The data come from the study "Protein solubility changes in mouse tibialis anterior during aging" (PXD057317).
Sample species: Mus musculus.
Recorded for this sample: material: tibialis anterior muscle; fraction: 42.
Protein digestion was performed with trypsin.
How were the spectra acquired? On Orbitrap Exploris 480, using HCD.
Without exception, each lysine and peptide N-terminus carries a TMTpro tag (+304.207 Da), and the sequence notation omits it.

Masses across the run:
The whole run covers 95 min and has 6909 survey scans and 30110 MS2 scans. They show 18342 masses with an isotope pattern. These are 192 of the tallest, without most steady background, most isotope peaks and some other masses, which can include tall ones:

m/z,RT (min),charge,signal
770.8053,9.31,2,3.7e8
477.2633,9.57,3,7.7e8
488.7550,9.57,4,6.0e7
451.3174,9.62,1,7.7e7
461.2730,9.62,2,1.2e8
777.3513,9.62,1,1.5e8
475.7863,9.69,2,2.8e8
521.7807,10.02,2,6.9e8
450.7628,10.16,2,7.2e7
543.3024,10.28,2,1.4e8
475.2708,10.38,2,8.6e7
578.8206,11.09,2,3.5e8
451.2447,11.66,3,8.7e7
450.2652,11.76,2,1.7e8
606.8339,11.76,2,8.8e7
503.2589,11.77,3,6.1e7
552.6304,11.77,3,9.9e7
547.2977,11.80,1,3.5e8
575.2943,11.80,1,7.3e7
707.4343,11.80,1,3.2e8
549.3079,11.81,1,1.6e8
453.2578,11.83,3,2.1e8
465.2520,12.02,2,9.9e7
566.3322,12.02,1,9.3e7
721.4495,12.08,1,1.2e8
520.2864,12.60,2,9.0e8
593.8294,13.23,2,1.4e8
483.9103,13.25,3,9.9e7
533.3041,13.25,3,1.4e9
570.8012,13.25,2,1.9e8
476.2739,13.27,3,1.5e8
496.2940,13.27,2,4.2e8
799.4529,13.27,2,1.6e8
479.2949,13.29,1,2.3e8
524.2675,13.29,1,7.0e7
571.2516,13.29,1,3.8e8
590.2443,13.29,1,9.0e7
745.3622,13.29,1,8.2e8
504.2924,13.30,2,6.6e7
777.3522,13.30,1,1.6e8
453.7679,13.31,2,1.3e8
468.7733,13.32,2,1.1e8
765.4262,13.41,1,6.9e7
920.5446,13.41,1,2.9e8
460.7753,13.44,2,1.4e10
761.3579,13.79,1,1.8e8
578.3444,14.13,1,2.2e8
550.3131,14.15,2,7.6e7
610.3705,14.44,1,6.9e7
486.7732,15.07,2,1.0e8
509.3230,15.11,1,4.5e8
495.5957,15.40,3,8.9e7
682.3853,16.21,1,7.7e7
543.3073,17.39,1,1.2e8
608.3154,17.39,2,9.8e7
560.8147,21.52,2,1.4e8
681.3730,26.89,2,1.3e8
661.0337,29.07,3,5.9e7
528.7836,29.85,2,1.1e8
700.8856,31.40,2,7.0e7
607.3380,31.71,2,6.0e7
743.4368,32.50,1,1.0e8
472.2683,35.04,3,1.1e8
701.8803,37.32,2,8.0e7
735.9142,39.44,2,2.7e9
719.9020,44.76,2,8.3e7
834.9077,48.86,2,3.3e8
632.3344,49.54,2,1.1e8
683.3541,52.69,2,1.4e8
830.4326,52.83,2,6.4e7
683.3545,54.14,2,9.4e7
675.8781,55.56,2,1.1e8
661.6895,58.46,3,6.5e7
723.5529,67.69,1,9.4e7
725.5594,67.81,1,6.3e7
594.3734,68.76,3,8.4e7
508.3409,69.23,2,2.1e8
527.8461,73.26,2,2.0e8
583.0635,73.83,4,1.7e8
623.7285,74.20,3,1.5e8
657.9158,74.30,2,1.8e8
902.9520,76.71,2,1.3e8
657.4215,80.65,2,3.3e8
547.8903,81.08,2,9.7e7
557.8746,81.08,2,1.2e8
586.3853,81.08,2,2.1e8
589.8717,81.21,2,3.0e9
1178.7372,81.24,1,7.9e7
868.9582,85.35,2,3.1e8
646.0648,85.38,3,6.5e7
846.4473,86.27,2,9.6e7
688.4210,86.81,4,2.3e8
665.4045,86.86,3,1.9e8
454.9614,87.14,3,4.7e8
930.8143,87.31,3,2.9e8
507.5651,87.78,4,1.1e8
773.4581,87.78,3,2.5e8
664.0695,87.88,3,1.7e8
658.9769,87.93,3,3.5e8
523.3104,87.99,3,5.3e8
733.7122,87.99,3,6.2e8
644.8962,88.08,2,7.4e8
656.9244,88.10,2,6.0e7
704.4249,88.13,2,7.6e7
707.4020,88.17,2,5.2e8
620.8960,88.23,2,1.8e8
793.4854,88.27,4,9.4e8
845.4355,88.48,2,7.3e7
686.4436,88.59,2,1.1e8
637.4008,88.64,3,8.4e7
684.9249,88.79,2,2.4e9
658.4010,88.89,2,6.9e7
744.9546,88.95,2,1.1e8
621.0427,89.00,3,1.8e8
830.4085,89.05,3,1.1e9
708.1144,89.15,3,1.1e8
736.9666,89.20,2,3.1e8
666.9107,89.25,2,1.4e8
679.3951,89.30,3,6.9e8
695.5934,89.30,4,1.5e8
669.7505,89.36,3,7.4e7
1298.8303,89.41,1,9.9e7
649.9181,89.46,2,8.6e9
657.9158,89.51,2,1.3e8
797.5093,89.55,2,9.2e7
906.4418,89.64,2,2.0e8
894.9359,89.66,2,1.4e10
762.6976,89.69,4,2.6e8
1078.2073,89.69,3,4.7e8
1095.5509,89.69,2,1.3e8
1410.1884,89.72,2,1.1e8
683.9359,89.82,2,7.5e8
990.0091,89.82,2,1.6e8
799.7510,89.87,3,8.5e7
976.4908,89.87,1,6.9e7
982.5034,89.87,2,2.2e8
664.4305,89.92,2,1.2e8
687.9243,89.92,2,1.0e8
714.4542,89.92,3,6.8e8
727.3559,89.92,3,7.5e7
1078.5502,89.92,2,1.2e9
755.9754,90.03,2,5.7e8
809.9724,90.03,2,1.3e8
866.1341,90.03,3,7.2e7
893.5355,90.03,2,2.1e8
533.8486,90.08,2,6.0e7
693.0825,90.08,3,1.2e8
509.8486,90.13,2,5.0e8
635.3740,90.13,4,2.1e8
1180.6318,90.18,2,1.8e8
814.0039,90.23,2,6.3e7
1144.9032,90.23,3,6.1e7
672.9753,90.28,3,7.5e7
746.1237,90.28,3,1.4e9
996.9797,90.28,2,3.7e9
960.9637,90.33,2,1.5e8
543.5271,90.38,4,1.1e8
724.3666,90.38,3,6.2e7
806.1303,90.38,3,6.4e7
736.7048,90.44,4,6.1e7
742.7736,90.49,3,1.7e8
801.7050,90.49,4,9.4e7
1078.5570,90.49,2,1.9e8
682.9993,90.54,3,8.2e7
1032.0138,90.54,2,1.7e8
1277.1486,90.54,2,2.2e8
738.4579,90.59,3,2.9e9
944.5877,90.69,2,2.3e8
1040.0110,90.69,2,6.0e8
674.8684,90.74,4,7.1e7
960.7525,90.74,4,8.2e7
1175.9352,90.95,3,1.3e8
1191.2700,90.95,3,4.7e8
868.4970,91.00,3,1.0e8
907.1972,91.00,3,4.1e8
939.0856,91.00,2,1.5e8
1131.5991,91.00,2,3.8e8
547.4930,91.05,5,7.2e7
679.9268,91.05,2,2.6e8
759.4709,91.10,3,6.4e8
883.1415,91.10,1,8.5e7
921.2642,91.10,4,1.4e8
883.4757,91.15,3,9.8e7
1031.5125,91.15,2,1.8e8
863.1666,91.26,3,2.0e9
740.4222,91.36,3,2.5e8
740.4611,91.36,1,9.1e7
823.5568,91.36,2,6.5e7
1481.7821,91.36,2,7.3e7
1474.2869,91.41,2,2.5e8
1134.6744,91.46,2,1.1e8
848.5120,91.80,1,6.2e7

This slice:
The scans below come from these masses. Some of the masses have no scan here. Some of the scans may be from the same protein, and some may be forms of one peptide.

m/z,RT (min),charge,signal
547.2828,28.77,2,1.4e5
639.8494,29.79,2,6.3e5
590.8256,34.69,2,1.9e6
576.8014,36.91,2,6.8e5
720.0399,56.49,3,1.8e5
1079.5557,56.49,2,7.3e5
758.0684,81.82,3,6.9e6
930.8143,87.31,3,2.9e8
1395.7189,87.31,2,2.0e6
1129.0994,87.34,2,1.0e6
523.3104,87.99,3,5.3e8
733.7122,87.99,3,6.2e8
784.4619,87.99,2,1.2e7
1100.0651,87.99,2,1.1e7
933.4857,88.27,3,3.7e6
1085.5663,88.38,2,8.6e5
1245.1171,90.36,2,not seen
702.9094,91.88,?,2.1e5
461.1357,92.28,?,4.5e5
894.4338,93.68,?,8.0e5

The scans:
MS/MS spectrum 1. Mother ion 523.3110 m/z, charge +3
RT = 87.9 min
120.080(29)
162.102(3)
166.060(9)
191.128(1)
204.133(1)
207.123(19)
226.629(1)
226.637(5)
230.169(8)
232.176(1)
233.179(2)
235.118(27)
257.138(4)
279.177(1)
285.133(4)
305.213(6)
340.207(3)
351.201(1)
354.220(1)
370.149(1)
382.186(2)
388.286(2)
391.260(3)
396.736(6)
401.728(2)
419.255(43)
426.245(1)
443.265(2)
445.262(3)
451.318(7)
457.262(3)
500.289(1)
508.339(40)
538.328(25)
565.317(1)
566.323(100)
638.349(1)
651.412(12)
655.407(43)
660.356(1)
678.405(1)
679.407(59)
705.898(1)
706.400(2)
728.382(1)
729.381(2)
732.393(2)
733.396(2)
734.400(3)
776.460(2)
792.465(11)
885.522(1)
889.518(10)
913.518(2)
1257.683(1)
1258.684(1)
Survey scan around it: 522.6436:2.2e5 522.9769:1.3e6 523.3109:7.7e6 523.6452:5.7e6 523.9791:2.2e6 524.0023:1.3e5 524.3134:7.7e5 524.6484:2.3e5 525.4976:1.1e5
Candidates:
1) NFLPHFGK	99%
Source protein: AMP deaminase 1 (Ampd1, Q3V1D3)
Fragment annotation:
120.080 → F immonium
207.123 → internal PH-CO
235.118 → internal PH
257.138 → internal HF-CO
285.133 → internal HF
305.213 → intact tag
382.186 → internal PHF
391.260 → a1
396.736 → y4²⁺
419.255 → b1
445.262 → y5²⁺
451.318 → y1
457.262 → b5²⁺
508.339 → y2
538.328 → a2
566.323 → b2
651.412 → a3
655.407 → y3
679.407 → b3
776.460 → b4
792.465 → y4
885.522 → a5
889.518 → y5
913.518 → b5

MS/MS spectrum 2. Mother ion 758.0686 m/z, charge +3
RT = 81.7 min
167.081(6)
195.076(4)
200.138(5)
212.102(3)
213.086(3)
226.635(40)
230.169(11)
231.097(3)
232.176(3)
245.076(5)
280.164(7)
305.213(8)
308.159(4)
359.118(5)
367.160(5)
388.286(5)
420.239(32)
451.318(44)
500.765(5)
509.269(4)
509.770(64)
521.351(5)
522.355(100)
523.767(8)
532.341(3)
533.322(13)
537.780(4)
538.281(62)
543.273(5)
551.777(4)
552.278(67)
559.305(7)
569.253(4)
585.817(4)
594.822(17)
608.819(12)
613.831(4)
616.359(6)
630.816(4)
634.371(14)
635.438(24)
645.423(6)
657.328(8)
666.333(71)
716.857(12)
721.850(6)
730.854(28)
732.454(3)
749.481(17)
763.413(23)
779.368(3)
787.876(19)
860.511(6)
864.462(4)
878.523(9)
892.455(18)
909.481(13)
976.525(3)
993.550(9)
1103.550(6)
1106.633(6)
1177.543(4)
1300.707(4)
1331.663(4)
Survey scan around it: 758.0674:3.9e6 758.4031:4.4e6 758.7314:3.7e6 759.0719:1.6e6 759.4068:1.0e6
Candidates:
1) NLTEEM[Oxidation]AGLDENIAK	99%
Source protein: Myosin-4 (Myh4, Q5SX39) (or a close relative)
Fragment annotation:
305.213 → intact tag
359.118 → internal DEN
451.318 → y1
522.355 → y2
532.341 → b2
616.359 → b3-NH3
635.438 → y3
732.454 → y4-NH3
749.481 → y4
860.511 → y5-H2O
878.523 → y5
976.525 → y6-NH3
993.550 → y6
1106.633 → y7

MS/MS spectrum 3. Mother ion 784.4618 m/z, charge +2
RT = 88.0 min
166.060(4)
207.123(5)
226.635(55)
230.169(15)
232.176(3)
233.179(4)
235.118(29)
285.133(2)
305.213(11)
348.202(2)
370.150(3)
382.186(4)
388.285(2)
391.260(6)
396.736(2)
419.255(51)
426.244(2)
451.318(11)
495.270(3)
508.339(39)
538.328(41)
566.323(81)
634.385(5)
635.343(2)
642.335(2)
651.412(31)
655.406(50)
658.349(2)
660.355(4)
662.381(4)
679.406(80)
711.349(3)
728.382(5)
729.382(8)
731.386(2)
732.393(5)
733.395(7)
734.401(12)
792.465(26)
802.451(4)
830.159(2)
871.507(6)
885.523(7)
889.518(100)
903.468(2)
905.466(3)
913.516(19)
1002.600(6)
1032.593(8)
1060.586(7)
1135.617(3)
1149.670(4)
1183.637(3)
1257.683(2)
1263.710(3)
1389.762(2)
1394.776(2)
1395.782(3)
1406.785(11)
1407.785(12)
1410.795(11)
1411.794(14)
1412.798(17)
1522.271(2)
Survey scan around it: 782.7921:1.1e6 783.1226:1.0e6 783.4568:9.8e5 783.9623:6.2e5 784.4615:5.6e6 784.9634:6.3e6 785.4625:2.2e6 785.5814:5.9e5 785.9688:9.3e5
The same neutral mass as scan 1, at another charge and at about the same time. Shared peaks include scan 1's b3, b5, y1, y2, y3, y4, y4²⁺ and y5.
Candidates:
1) NFLPHFGK	99%
Source protein: AMP deaminase 1 (Ampd1, Q3V1D3)
Fragment annotation:
207.123 → internal PH-CO
235.118 → internal PH
285.133 → internal HF
305.213 → intact tag
348.202 → internal LPH
382.186 → internal PHF
391.260 → a1
396.736 → y4²⁺
419.255 → b1
451.318 → y1
495.270 → internal FLPH
508.339 → y2
538.328 → a2
566.323 → b2
651.412 → a3
655.406 → y3
662.381 → b3-NH3
679.406 → b3
792.465 → y4
885.523 → a5
889.518 → y5
913.516 → b5
1002.600 → y6
1032.593 → a6
1060.586 → b6
1149.670 → y7

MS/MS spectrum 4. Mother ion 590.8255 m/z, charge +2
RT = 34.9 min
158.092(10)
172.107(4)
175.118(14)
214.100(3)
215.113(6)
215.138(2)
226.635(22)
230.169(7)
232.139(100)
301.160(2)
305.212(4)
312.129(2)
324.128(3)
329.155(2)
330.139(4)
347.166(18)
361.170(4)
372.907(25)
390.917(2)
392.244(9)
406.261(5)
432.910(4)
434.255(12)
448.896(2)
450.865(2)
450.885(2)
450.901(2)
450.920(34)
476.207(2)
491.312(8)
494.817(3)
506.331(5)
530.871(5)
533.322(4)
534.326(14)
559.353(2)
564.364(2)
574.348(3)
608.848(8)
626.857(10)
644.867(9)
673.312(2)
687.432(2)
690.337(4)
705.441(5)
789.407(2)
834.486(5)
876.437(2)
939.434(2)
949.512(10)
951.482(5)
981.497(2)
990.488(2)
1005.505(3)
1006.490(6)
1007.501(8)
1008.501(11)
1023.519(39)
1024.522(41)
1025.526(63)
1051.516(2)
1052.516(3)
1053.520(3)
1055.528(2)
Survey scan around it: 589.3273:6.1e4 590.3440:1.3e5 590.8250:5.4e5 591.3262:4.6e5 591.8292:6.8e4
Candidates:
1) SVTLEDGR	99%
Source protein: NADP-dependent malic enzyme, mitochondrial (Me3, Q8BMF3)
Fragment annotation:
158.092 → y1-NH3
175.118 → y1
215.113 → y2-NH3
232.139 → y2
305.212 → intact tag
329.155 → y3-H2O
330.139 → y3-NH3
347.166 → y3
392.244 → b1
476.207 → y4
491.312 → b2
564.364 → a3
574.348 → b3-H2O
673.312 → y6-NH3
687.432 → b4-H2O
690.337 → y6
705.441 → b4
789.407 → y7
834.486 → b5
949.512 → b6

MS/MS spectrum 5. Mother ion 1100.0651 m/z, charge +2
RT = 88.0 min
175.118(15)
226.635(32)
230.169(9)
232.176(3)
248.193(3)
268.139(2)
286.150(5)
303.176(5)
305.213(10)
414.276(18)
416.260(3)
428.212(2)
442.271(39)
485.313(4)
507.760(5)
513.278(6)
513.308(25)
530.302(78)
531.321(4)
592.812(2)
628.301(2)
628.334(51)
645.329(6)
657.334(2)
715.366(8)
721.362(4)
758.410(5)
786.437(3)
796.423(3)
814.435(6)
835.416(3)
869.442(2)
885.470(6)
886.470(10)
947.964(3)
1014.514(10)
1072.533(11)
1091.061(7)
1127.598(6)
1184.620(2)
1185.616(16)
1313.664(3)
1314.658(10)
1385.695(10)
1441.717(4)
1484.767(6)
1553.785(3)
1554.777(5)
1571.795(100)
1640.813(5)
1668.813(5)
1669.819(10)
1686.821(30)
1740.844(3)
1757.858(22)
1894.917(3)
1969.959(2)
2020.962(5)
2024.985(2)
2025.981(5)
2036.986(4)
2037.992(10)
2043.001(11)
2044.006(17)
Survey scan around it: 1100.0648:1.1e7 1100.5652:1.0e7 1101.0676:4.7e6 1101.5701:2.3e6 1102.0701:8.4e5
Candidates:
1) HADSVAELGEQIDNLQR	99%
Source protein: Myosin-4 (Myh4, Q5SX39) (or a close relative)
Fragment annotation:
175.118 → y1
286.150 → y2-NH3
303.176 → y2
305.213 → intact tag
414.276 → a1
416.260 → y3
428.212 → internal LGEQ
442.271 → b1
485.313 → a2
513.278 → y4-NH3
513.308 → b2
530.302 → y4
592.812 → b9²⁺
628.301 → y5-NH3
628.334 → b3
645.329 → y5
657.334 → b10²⁺
715.366 → b4
721.362 → b11²⁺
758.410 → y6
786.437 → a5
796.423 → b5-H2O
814.435 → b5
835.416 → b13²⁺
869.442 → y7-NH3
885.470 → b6
886.470 → y7
1014.514 → b7
1072.533 → y9
1091.061 → precursor-H2O²⁺
1127.598 → b8
1184.620 → b9
1185.616 → y10
1313.664 → b10
1314.658 → y11
1385.695 → y12
1441.717 → b11
1484.767 → y13
1553.785 → y14-H2O
1554.777 → y14-H2O M+1
1571.795 → y14
1668.813 → y15-H2O
1669.819 → b13
1686.821 → y15
1740.844 → y16-NH3
1757.858 → y16

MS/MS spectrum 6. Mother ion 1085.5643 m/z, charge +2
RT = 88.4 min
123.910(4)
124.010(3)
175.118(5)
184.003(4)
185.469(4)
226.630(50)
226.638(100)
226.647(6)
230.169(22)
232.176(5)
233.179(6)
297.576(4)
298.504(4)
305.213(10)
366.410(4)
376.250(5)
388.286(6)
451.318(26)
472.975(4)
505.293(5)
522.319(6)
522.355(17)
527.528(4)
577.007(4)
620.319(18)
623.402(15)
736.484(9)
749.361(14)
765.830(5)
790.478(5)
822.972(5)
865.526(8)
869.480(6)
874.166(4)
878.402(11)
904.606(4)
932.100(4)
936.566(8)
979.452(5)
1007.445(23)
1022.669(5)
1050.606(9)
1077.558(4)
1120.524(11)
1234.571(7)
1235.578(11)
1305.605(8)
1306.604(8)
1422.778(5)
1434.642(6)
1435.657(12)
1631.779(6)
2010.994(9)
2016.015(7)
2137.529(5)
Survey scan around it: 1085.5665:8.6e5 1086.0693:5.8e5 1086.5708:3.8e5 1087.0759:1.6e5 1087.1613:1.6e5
Candidates:
1) AEDEEEINAELTAK	99%
Source protein: Myosin-4 (Myh4, Q5SX39) (or a close relative)
Fragment annotation:
305.213 → intact tag
376.250 → b1
451.318 → y1
505.293 → b2
522.355 → y2
620.319 → b3
623.402 → y3
736.484 → y4
749.361 → b4
865.526 → y5
878.402 → b5
936.566 → y6
979.452 → a6
1007.445 → b6
1050.606 → y7
1120.524 → b7
1234.571 → b8
1305.605 → b9
1306.604 → b9 M+1
1434.642 → b10

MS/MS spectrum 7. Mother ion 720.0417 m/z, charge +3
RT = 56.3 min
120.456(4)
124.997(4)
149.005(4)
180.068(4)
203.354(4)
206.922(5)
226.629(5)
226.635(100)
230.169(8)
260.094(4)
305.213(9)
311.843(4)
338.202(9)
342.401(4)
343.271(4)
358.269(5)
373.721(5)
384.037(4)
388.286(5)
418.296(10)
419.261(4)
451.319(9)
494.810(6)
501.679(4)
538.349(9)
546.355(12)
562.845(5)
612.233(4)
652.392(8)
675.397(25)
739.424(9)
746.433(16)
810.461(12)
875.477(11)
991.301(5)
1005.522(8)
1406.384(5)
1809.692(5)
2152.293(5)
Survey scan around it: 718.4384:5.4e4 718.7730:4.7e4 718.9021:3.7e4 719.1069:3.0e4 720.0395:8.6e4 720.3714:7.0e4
Candidates:
1) LQEAEENTEASNSK	99%
Source protein: a variant or close relative of Myosin-4 (Myh4, Q5SX39)
Fragment annotation:
305.213 → intact tag
418.296 → b1
451.319 → y1
538.349 → y2
546.355 → b2
652.392 → y3
675.397 → b3
739.424 → y4
746.433 → b4
810.461 → y5
875.477 → b5

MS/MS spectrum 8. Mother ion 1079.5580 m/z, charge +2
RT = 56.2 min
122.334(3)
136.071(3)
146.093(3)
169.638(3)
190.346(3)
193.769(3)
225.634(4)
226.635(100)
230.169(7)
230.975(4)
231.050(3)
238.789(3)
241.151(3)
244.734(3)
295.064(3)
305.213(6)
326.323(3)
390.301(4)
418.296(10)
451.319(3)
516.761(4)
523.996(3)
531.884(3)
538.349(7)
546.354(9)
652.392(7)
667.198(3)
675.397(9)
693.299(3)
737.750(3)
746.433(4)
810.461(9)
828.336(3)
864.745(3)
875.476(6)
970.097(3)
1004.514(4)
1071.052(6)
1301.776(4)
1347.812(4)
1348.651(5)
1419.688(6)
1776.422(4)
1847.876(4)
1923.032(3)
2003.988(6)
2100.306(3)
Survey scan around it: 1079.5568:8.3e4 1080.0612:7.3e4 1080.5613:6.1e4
Same neutral mass as scan 7, in a different charge state and at about the same time. The peaks in common include scan 7's b2, b3, b4, b5, y1, y2, y3 and y5.
Candidates:
1) LQEAEENTEASNSK	99%
Source protein: a variant or close relative of Myosin-4 (Myh4, Q5SX39)
Fragment annotation:
305.213 → intact tag
390.301 → a1
418.296 → b1
451.319 → y1
538.349 → y2
546.354 → b2
652.392 → y3
675.397 → b3
746.433 → b4
810.461 → y5
875.476 → b5
1004.514 → b6
1071.052 → precursor-NH3²⁺
1348.651 → b9
1419.688 → b10

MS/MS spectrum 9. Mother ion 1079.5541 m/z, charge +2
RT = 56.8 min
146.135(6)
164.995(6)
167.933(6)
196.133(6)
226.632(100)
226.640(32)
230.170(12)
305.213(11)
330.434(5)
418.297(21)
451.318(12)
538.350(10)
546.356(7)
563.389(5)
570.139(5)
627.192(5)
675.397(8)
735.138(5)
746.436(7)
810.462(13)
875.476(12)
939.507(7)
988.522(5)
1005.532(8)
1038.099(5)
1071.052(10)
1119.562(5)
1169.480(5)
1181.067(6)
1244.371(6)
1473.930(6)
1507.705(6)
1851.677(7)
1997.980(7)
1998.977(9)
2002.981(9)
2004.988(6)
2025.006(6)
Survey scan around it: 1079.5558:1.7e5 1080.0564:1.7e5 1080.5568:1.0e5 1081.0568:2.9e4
The same precursor as scan 8. Shared peaks include that scan's b1, b2, b3, b4, b5, y1, y2 and y5.
Candidates:
1) LQEAEENTEASNSK	99%
Source protein: a variant or close relative of Myosin-4 (Myh4, Q5SX39)
Fragment annotation:
305.213 → intact tag
418.297 → b1
451.318 → y1
538.350 → y2
546.356 → b2
675.397 → b3
746.436 → b4
810.462 → y5
875.476 → b5
939.507 → y6
1071.052 → precursor-NH3²⁺

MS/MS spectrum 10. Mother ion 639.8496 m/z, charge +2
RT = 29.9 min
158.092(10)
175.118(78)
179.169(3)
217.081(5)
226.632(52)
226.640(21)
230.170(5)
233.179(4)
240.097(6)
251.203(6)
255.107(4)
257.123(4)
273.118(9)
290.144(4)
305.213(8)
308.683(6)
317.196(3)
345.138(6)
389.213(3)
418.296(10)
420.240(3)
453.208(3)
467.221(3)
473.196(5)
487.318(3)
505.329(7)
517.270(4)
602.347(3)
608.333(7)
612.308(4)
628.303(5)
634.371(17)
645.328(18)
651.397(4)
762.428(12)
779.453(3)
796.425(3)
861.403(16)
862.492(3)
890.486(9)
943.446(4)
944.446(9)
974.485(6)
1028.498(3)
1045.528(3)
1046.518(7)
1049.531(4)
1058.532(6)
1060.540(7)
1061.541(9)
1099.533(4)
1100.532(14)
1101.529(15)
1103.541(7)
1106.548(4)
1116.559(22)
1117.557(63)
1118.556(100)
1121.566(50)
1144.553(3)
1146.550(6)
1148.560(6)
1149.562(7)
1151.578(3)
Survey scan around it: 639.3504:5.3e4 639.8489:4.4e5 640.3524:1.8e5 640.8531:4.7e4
Candidates:
1) LSEQQVDR	99%
Source protein: Caspase recruitment domain-containing protein 19 (Card19, Q9D1I2)
Fragment annotation:
158.092 → y1-NH3
175.118 → y1
273.118 → y2-NH3
290.144 → y2
305.213 → intact tag
345.138 → internal SEQ
389.213 → y3
418.296 → b1
473.196 → internal SEQQ
487.318 → b2-H2O
505.329 → b2
517.270 → y4
628.303 → y5-NH3
634.371 → b3
645.328 → y5
762.428 → b4
861.403 → y7
862.492 → a5
890.486 → b5

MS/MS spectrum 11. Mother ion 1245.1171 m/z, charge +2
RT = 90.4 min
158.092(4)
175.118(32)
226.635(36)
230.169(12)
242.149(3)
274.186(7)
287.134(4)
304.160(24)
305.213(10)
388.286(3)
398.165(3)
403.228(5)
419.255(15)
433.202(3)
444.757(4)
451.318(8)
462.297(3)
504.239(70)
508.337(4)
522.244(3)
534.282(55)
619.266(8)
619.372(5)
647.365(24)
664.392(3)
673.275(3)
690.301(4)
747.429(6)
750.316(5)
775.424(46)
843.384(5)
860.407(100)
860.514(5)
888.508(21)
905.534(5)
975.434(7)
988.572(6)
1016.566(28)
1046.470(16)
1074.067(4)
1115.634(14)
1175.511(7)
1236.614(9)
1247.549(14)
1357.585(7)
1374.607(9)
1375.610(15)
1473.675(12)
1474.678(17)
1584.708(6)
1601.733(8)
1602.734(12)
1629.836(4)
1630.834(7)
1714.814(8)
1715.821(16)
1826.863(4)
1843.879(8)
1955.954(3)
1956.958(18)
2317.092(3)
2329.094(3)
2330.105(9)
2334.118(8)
Candidates:
1) NDLQLQVQAEADGLADAEER	99%
Source protein: Myosin-4 (Myh4, Q5SX39)
Fragment annotation:
158.092 → y1-NH3
175.118 → y1
242.149 → internal LQ
287.134 → y2-NH3
304.160 → y2
305.213 → intact tag
419.255 → b1
433.202 → y3
504.239 → y4
534.282 → b2
619.266 → y5
619.372 → a3
647.365 → b3
673.275 → y6-NH3
690.301 → y6
747.429 → a4
775.424 → b4
843.384 → y8-NH3
860.407 → y8
860.514 → a5
888.508 → b5
975.434 → y9
988.572 → a6
1016.566 → b6
1046.470 → y10
1115.634 → b7
1175.511 → y11
1236.614 → precursor-NH3²⁺
1357.585 → y13-NH3
1374.607 → y13
1375.610 → y13 M+1
1473.675 → y14
1474.678 → y14 M+1
1584.708 → y15-NH3
1601.733 → y15
1602.734 → y15 M+1
1629.836 → b12
1630.834 → b12 M+1
1714.814 → y16
1955.954 → y18

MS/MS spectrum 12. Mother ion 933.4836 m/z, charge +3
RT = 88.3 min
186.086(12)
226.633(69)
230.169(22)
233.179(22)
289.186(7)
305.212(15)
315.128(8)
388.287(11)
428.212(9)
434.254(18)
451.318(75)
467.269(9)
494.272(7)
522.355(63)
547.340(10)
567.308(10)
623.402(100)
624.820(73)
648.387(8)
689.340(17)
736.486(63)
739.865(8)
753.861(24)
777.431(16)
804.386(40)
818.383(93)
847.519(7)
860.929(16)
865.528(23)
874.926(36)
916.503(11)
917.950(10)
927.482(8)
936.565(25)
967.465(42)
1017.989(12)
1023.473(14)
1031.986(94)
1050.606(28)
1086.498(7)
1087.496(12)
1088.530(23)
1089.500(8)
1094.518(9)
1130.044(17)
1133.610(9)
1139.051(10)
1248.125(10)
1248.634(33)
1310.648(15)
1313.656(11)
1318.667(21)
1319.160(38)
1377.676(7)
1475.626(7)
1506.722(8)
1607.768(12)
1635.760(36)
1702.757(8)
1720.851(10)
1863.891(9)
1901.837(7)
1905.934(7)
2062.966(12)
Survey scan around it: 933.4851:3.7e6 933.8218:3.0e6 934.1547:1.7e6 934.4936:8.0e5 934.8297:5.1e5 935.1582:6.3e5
Relative to scan 6, this peptide measures about 628.31 Da heavier. The peaks in common include that scan's y1, y2, y3, y4, y5, y6 and y7. Moved by the same mass: scan 6's b2 to 1133.610 (b7 here), b3 to 1248.634 (b8 here), b4 to 1377.676 (b9 here), b5 to 1506.722 (b10 here), b6 to 1635.760 (b11 here).
Candidates:
1) ELTERAEDEEEINAELTAK	99%
Source protein: Myosin-4 (Myh4, Q5SX39)
Fragment annotation:
186.086 → internal NA
305.212 → intact tag
315.128 → internal NAE
428.212 → internal EINA
434.254 → b1
451.318 → y1
467.269 → b5²⁺
494.272 → b6-NH3²⁺
522.355 → y2
547.340 → b2
567.308 → b7²⁺
623.402 → y3
624.820 → b8²⁺
648.387 → b3
689.340 → b9²⁺
736.486 → y4
753.861 → b10²⁺
777.431 → b4
818.383 → b11²⁺
847.519 → y5-H2O
865.528 → y5
874.926 → b12²⁺
916.503 → b5-NH3
927.482 → precursor-H2O³⁺
936.565 → y6
967.465 → b14²⁺
1023.473 → b15-NH3²⁺
1031.986 → b15²⁺
1050.606 → y7
1088.530 → b16²⁺
1130.044 → b17-H2O²⁺
1133.610 → b7
1139.051 → b17²⁺
1248.634 → b8
1377.676 → b9
1506.722 → b10
1607.768 → a11
1635.760 → b11
2062.966 → b15

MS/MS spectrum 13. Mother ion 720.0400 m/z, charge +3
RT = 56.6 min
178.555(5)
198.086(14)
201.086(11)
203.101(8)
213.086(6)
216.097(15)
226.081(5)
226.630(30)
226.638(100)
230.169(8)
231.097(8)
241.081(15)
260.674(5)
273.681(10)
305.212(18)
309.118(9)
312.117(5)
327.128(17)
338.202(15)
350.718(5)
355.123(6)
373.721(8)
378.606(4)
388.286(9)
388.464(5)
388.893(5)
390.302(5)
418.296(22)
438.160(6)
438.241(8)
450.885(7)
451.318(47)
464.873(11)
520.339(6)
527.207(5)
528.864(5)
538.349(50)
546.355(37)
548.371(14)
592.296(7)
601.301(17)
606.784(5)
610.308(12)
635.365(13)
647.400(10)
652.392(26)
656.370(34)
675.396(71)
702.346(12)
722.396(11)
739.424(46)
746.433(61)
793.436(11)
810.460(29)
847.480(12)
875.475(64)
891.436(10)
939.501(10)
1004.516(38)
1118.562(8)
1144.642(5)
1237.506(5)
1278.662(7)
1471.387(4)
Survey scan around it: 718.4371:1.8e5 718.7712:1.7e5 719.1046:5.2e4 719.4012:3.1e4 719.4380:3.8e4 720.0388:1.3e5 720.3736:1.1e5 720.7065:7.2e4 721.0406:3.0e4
Same neutral mass as scan 8, at another charge and at about the same time. Shared peaks include that scan's b3, b4, b5, b6, y1, y2, y3 and y5.
Candidates:
1) LQEAEENTEASNSK	99%
Source protein: a variant or close relative of Myosin-4 (Myh4, Q5SX39)
Fragment annotation:
198.086 → internal NT-H2O
201.086 → internal EA
203.101 → internal TE-CO
213.086 → internal TE-H2O
216.097 → internal NT
231.097 → internal TE
260.674 → y2-H2O²⁺
305.212 → intact tag
390.302 → a1
418.296 → b1
451.318 → y1
520.339 → y2-H2O
538.349 → y2
546.355 → b2
635.365 → y3-NH3
647.400 → a3
652.392 → y3
675.396 → b3
722.396 → y4-NH3
739.424 → y4
746.433 → b4
793.436 → y5-NH3
810.460 → y5
847.480 → a5
875.475 → b5
939.501 → y6
1004.516 → b6
1118.562 → b7

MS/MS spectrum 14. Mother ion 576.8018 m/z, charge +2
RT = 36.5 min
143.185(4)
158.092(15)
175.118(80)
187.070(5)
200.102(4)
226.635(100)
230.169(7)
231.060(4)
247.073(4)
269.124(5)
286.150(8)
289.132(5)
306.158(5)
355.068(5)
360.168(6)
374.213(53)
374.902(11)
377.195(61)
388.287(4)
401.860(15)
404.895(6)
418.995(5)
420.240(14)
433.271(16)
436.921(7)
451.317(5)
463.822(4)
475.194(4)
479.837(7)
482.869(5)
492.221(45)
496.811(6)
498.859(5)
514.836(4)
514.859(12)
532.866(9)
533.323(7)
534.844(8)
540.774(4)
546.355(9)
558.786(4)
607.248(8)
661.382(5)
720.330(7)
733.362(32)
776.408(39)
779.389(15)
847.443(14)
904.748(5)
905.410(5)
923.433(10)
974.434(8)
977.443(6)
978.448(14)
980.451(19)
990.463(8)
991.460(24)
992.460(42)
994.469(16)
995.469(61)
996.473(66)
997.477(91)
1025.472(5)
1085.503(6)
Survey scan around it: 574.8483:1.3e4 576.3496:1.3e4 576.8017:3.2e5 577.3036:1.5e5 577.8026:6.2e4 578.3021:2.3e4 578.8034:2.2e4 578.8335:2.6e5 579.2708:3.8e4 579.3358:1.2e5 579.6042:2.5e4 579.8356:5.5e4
Candidates:
1) QIDDAMR	99%
Source protein: AMP deaminase 1 (Ampd1, Q3V1D3)
Fragment annotation:
158.092 → y1-NH3
175.118 → y1
289.132 → y2-NH3
306.158 → y2
360.168 → y3-NH3
377.195 → y3
433.271 → b1
475.194 → y4-NH3
492.221 → y4
546.355 → b2
607.248 → y5
661.382 → b3
720.330 → y6
776.408 → b4
847.443 → b5

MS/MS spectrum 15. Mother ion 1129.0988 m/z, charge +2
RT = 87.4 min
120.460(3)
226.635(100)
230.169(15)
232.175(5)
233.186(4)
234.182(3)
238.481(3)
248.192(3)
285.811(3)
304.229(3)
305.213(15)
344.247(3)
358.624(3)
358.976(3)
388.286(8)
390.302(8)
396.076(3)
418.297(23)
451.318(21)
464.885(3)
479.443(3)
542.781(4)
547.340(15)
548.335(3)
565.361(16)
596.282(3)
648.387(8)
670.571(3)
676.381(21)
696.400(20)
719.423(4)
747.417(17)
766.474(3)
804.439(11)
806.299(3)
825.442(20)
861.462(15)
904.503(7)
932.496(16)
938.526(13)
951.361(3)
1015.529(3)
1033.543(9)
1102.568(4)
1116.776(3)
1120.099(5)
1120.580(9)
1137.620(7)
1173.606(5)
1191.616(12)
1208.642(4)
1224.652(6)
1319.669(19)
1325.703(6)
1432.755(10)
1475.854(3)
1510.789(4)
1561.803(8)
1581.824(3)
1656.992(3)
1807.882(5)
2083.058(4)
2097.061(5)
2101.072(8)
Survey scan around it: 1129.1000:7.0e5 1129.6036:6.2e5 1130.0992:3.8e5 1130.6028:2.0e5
Candidates:
1) LEEAGGATSAQIEMNK	99%
Source protein: Myosin-4 (Myh4, Q5SX39) (or a close relative)
Fragment annotation:
305.213 → intact tag
390.302 → a1
418.297 → b1
451.318 → y1
547.340 → b2
548.335 → y2-NH3
565.361 → y2
648.387 → a3
676.381 → b3
696.400 → y3
719.423 → a4
747.417 → b4
804.439 → b5
825.442 → y4
861.462 → b6
904.503 → a7
932.496 → b7
938.526 → y5
1015.529 → b8-H2O
1033.543 → b8
1102.568 → b9-H2O
1120.099 → precursor-H2O²⁺
1120.580 → b9
1137.620 → y7
1173.606 → b10-H2O
1191.616 → b10
1224.652 → y8
1319.669 → b11
1325.703 → y9
1432.755 → b12
1510.789 → y12
1561.803 → b13
1581.824 → y13

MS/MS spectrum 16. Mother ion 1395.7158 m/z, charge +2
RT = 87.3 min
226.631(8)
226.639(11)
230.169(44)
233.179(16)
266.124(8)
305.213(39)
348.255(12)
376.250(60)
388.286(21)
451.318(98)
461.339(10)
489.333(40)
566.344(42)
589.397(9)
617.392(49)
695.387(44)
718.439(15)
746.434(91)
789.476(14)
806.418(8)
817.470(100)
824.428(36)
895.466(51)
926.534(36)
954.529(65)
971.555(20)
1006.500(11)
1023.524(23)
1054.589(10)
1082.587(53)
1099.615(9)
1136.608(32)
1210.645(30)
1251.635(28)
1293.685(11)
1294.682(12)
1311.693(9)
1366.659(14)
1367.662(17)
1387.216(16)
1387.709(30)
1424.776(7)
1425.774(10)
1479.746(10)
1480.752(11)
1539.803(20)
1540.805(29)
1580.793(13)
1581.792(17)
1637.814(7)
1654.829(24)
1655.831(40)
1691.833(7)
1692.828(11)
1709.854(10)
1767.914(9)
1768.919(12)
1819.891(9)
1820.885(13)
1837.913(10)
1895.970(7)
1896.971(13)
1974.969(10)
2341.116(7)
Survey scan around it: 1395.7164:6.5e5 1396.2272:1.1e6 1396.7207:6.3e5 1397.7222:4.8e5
Candidates:
1) ALQEAHQQTLDDLQAEEDK	99%
Source protein: Myosin-4 (Myh4, Q5SX39) (or a close relative)
Fragment annotation:
266.124 → internal HQ
305.213 → intact tag
348.255 → a1
376.250 → b1
451.318 → y1
461.339 → a2
489.333 → b2
566.344 → y2
589.397 → a3
617.392 → b3
695.387 → y3
718.439 → a4
746.434 → b4
789.476 → a5
806.418 → y4-H2O
817.470 → b5
824.428 → y4
895.466 → y5
926.534 → a6
954.529 → b6
1006.500 → y6-NH3
1023.524 → y6
1054.589 → a7
1082.587 → b7
1136.608 → y7
1210.645 → b8
1251.635 → y8
1293.685 → b9-H2O
1294.682 → b9-H2O M+1
1311.693 → b9
1366.659 → y9
1367.662 → y9 M+1
1387.216 → precursor-NH3²⁺
1387.709 → precursor-NH3²⁺ M+1
1424.776 → b10
1425.774 → b10 M+1
1479.746 → y10
1480.752 → y10 M+1
1539.803 → b11
1540.805 → b11 M+1
1580.793 → y11
1581.792 → y11 M+1
1637.814 → b12-NH3
1654.829 → b12
1655.831 → b12 M+1
1691.833 → y12-NH3
1692.828 → y12-NH3 M+1
1767.914 → b13
1768.919 → b13 M+1
1819.891 → y13-NH3
1820.885 → y13-NH3 M+1
1895.970 → b14
1896.971 → b14 M+1

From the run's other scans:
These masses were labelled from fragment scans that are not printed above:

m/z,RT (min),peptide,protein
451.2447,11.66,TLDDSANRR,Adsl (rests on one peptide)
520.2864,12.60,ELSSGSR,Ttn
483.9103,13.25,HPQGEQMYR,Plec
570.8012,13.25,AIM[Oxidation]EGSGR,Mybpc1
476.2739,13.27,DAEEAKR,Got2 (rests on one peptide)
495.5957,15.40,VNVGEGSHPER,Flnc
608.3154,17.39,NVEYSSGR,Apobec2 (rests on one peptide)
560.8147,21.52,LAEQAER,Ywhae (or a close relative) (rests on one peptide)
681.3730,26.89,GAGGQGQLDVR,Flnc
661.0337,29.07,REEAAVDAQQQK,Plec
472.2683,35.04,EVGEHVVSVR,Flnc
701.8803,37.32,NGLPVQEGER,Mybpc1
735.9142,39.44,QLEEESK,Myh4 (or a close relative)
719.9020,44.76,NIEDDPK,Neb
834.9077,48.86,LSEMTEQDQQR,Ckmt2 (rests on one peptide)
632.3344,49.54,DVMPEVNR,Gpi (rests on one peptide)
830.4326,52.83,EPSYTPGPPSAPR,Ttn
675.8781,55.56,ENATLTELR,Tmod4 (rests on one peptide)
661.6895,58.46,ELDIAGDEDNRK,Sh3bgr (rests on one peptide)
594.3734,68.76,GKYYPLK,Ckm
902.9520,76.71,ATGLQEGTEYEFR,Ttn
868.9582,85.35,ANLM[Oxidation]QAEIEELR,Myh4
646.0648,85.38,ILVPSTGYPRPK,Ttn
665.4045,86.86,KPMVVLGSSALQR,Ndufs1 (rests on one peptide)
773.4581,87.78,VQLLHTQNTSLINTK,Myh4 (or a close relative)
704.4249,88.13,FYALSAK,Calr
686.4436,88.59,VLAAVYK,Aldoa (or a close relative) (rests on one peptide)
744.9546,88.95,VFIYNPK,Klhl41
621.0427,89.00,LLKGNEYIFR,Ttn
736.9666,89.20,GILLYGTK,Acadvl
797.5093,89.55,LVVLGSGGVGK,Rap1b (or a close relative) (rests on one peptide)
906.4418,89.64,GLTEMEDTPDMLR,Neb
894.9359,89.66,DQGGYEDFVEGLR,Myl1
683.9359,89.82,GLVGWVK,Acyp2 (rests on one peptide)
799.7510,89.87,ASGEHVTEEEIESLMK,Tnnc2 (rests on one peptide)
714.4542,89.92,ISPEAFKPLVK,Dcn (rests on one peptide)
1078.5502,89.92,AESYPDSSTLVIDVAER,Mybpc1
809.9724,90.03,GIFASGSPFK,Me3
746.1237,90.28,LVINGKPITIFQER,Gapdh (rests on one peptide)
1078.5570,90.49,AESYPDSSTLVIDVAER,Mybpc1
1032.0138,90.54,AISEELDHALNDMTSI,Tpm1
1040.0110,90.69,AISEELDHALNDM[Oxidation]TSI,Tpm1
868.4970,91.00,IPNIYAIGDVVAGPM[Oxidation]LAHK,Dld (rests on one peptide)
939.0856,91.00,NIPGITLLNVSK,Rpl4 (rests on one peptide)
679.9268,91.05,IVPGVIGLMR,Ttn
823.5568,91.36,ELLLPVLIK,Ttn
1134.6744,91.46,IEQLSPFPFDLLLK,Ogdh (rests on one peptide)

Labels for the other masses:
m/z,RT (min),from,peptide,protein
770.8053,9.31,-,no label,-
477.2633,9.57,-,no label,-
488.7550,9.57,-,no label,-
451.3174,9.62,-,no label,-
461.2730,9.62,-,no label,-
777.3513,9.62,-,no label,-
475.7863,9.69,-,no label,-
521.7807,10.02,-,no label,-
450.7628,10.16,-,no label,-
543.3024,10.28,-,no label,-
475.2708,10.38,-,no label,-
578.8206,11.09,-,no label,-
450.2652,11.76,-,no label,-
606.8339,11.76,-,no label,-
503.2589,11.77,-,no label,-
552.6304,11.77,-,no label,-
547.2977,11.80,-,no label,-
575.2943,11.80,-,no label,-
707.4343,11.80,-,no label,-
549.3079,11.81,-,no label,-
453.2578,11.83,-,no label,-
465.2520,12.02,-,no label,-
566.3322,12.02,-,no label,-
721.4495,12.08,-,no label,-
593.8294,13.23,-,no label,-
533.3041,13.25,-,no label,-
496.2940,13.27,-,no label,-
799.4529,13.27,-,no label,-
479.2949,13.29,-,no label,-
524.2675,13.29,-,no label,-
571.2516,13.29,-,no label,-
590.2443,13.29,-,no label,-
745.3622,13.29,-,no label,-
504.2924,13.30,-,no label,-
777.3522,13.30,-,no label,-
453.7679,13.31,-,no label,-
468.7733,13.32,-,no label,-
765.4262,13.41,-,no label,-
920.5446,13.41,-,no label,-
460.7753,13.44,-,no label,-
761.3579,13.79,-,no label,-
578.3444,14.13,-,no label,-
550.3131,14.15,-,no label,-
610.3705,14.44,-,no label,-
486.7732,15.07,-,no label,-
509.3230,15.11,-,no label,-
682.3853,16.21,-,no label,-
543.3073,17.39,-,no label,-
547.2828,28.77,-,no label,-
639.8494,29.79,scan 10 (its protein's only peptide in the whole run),LSEQQVDR,Card19 (rests on one peptide)
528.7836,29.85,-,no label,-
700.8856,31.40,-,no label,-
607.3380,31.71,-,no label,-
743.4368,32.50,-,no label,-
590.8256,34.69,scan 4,SVTLEDGR,Me3
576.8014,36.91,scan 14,QIDDAMR,Ampd1
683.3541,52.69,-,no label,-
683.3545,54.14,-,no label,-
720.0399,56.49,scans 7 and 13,LQEAEENTEASNSK,a variant or close relative of Myh4
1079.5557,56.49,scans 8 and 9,LQEAEENTEASNSK,a variant or close relative of Myh4
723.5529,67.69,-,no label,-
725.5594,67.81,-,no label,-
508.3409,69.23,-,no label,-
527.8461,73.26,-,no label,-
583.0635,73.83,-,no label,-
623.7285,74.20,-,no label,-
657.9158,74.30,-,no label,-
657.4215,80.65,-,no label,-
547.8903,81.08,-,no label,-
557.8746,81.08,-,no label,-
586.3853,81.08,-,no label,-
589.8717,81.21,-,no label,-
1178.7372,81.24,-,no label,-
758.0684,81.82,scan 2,NLTEEM[Oxidation]AGLDENIAK,Myh4 (or a close relative)
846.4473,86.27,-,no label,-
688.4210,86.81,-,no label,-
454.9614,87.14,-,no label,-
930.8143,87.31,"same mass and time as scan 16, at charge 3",ALQEAHQQTLDDLQAEEDK,Myh4 (or a close relative)
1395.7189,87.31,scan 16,ALQEAHQQTLDDLQAEEDK,Myh4 (or a close relative)
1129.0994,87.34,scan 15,LEEAGGATSAQIEMNK,Myh4 (or a close relative)
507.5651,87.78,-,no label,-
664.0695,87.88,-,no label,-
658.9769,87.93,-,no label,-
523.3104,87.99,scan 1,NFLPHFGK,Ampd1
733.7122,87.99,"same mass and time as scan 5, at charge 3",HADSVAELGEQIDNLQR,Myh4 (or a close relative)
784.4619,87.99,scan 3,NFLPHFGK,Ampd1
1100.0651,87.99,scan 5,HADSVAELGEQIDNLQR,Myh4 (or a close relative)
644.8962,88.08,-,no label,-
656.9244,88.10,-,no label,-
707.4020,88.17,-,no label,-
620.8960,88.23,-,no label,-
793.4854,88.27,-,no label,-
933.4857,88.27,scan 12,ELTERAEDEEEINAELTAK,Myh4
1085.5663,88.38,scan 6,AEDEEEINAELTAK,Myh4 (or a close relative)
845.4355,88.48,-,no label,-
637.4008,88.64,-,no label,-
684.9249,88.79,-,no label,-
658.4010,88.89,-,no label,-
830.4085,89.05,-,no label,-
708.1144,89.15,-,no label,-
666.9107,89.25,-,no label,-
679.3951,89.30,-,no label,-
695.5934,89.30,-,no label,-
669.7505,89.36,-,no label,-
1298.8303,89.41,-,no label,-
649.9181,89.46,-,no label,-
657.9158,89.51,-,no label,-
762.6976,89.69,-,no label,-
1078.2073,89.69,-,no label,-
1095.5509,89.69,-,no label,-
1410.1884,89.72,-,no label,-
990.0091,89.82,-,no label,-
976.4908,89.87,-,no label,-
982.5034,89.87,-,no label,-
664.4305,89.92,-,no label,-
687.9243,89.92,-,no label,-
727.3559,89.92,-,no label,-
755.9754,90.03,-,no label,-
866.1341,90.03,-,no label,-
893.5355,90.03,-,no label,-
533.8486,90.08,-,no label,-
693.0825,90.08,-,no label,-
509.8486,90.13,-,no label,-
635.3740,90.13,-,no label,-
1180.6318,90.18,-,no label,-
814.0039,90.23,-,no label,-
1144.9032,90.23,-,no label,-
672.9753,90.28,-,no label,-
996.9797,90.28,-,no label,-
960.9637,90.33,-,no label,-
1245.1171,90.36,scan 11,NDLQLQVQAEADGLADAEER,Myh4
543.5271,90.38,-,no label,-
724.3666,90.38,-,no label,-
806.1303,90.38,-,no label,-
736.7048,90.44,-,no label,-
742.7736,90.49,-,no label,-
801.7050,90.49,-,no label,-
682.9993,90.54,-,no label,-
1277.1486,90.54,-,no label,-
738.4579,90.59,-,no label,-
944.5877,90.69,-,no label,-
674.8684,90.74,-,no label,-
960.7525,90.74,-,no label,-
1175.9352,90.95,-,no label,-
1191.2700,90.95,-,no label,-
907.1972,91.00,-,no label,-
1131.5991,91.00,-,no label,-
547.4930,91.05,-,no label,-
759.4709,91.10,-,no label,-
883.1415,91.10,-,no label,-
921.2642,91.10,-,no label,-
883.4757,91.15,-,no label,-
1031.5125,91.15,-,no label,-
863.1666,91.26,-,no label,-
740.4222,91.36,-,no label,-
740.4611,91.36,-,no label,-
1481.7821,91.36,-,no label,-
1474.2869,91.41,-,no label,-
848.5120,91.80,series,"probably a PEG-type polymer or detergent, in a series 44.026 Da apart in neutral mass",-
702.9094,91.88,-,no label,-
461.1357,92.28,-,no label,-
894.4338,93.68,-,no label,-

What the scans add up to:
- Scans 1, 3 and 14: 2 peptides of AMP deaminase 1 (Ampd1, Q3V1D3). These scans cover residues 12-18 and 468-475 of its 745 residues.
- Scans 2, 5, 6, 7, 8, 9, 11, 12, 13, 15 and 16: 8 peptides of Myosin-4 (Myh4, Q5SX39) or of its close relatives.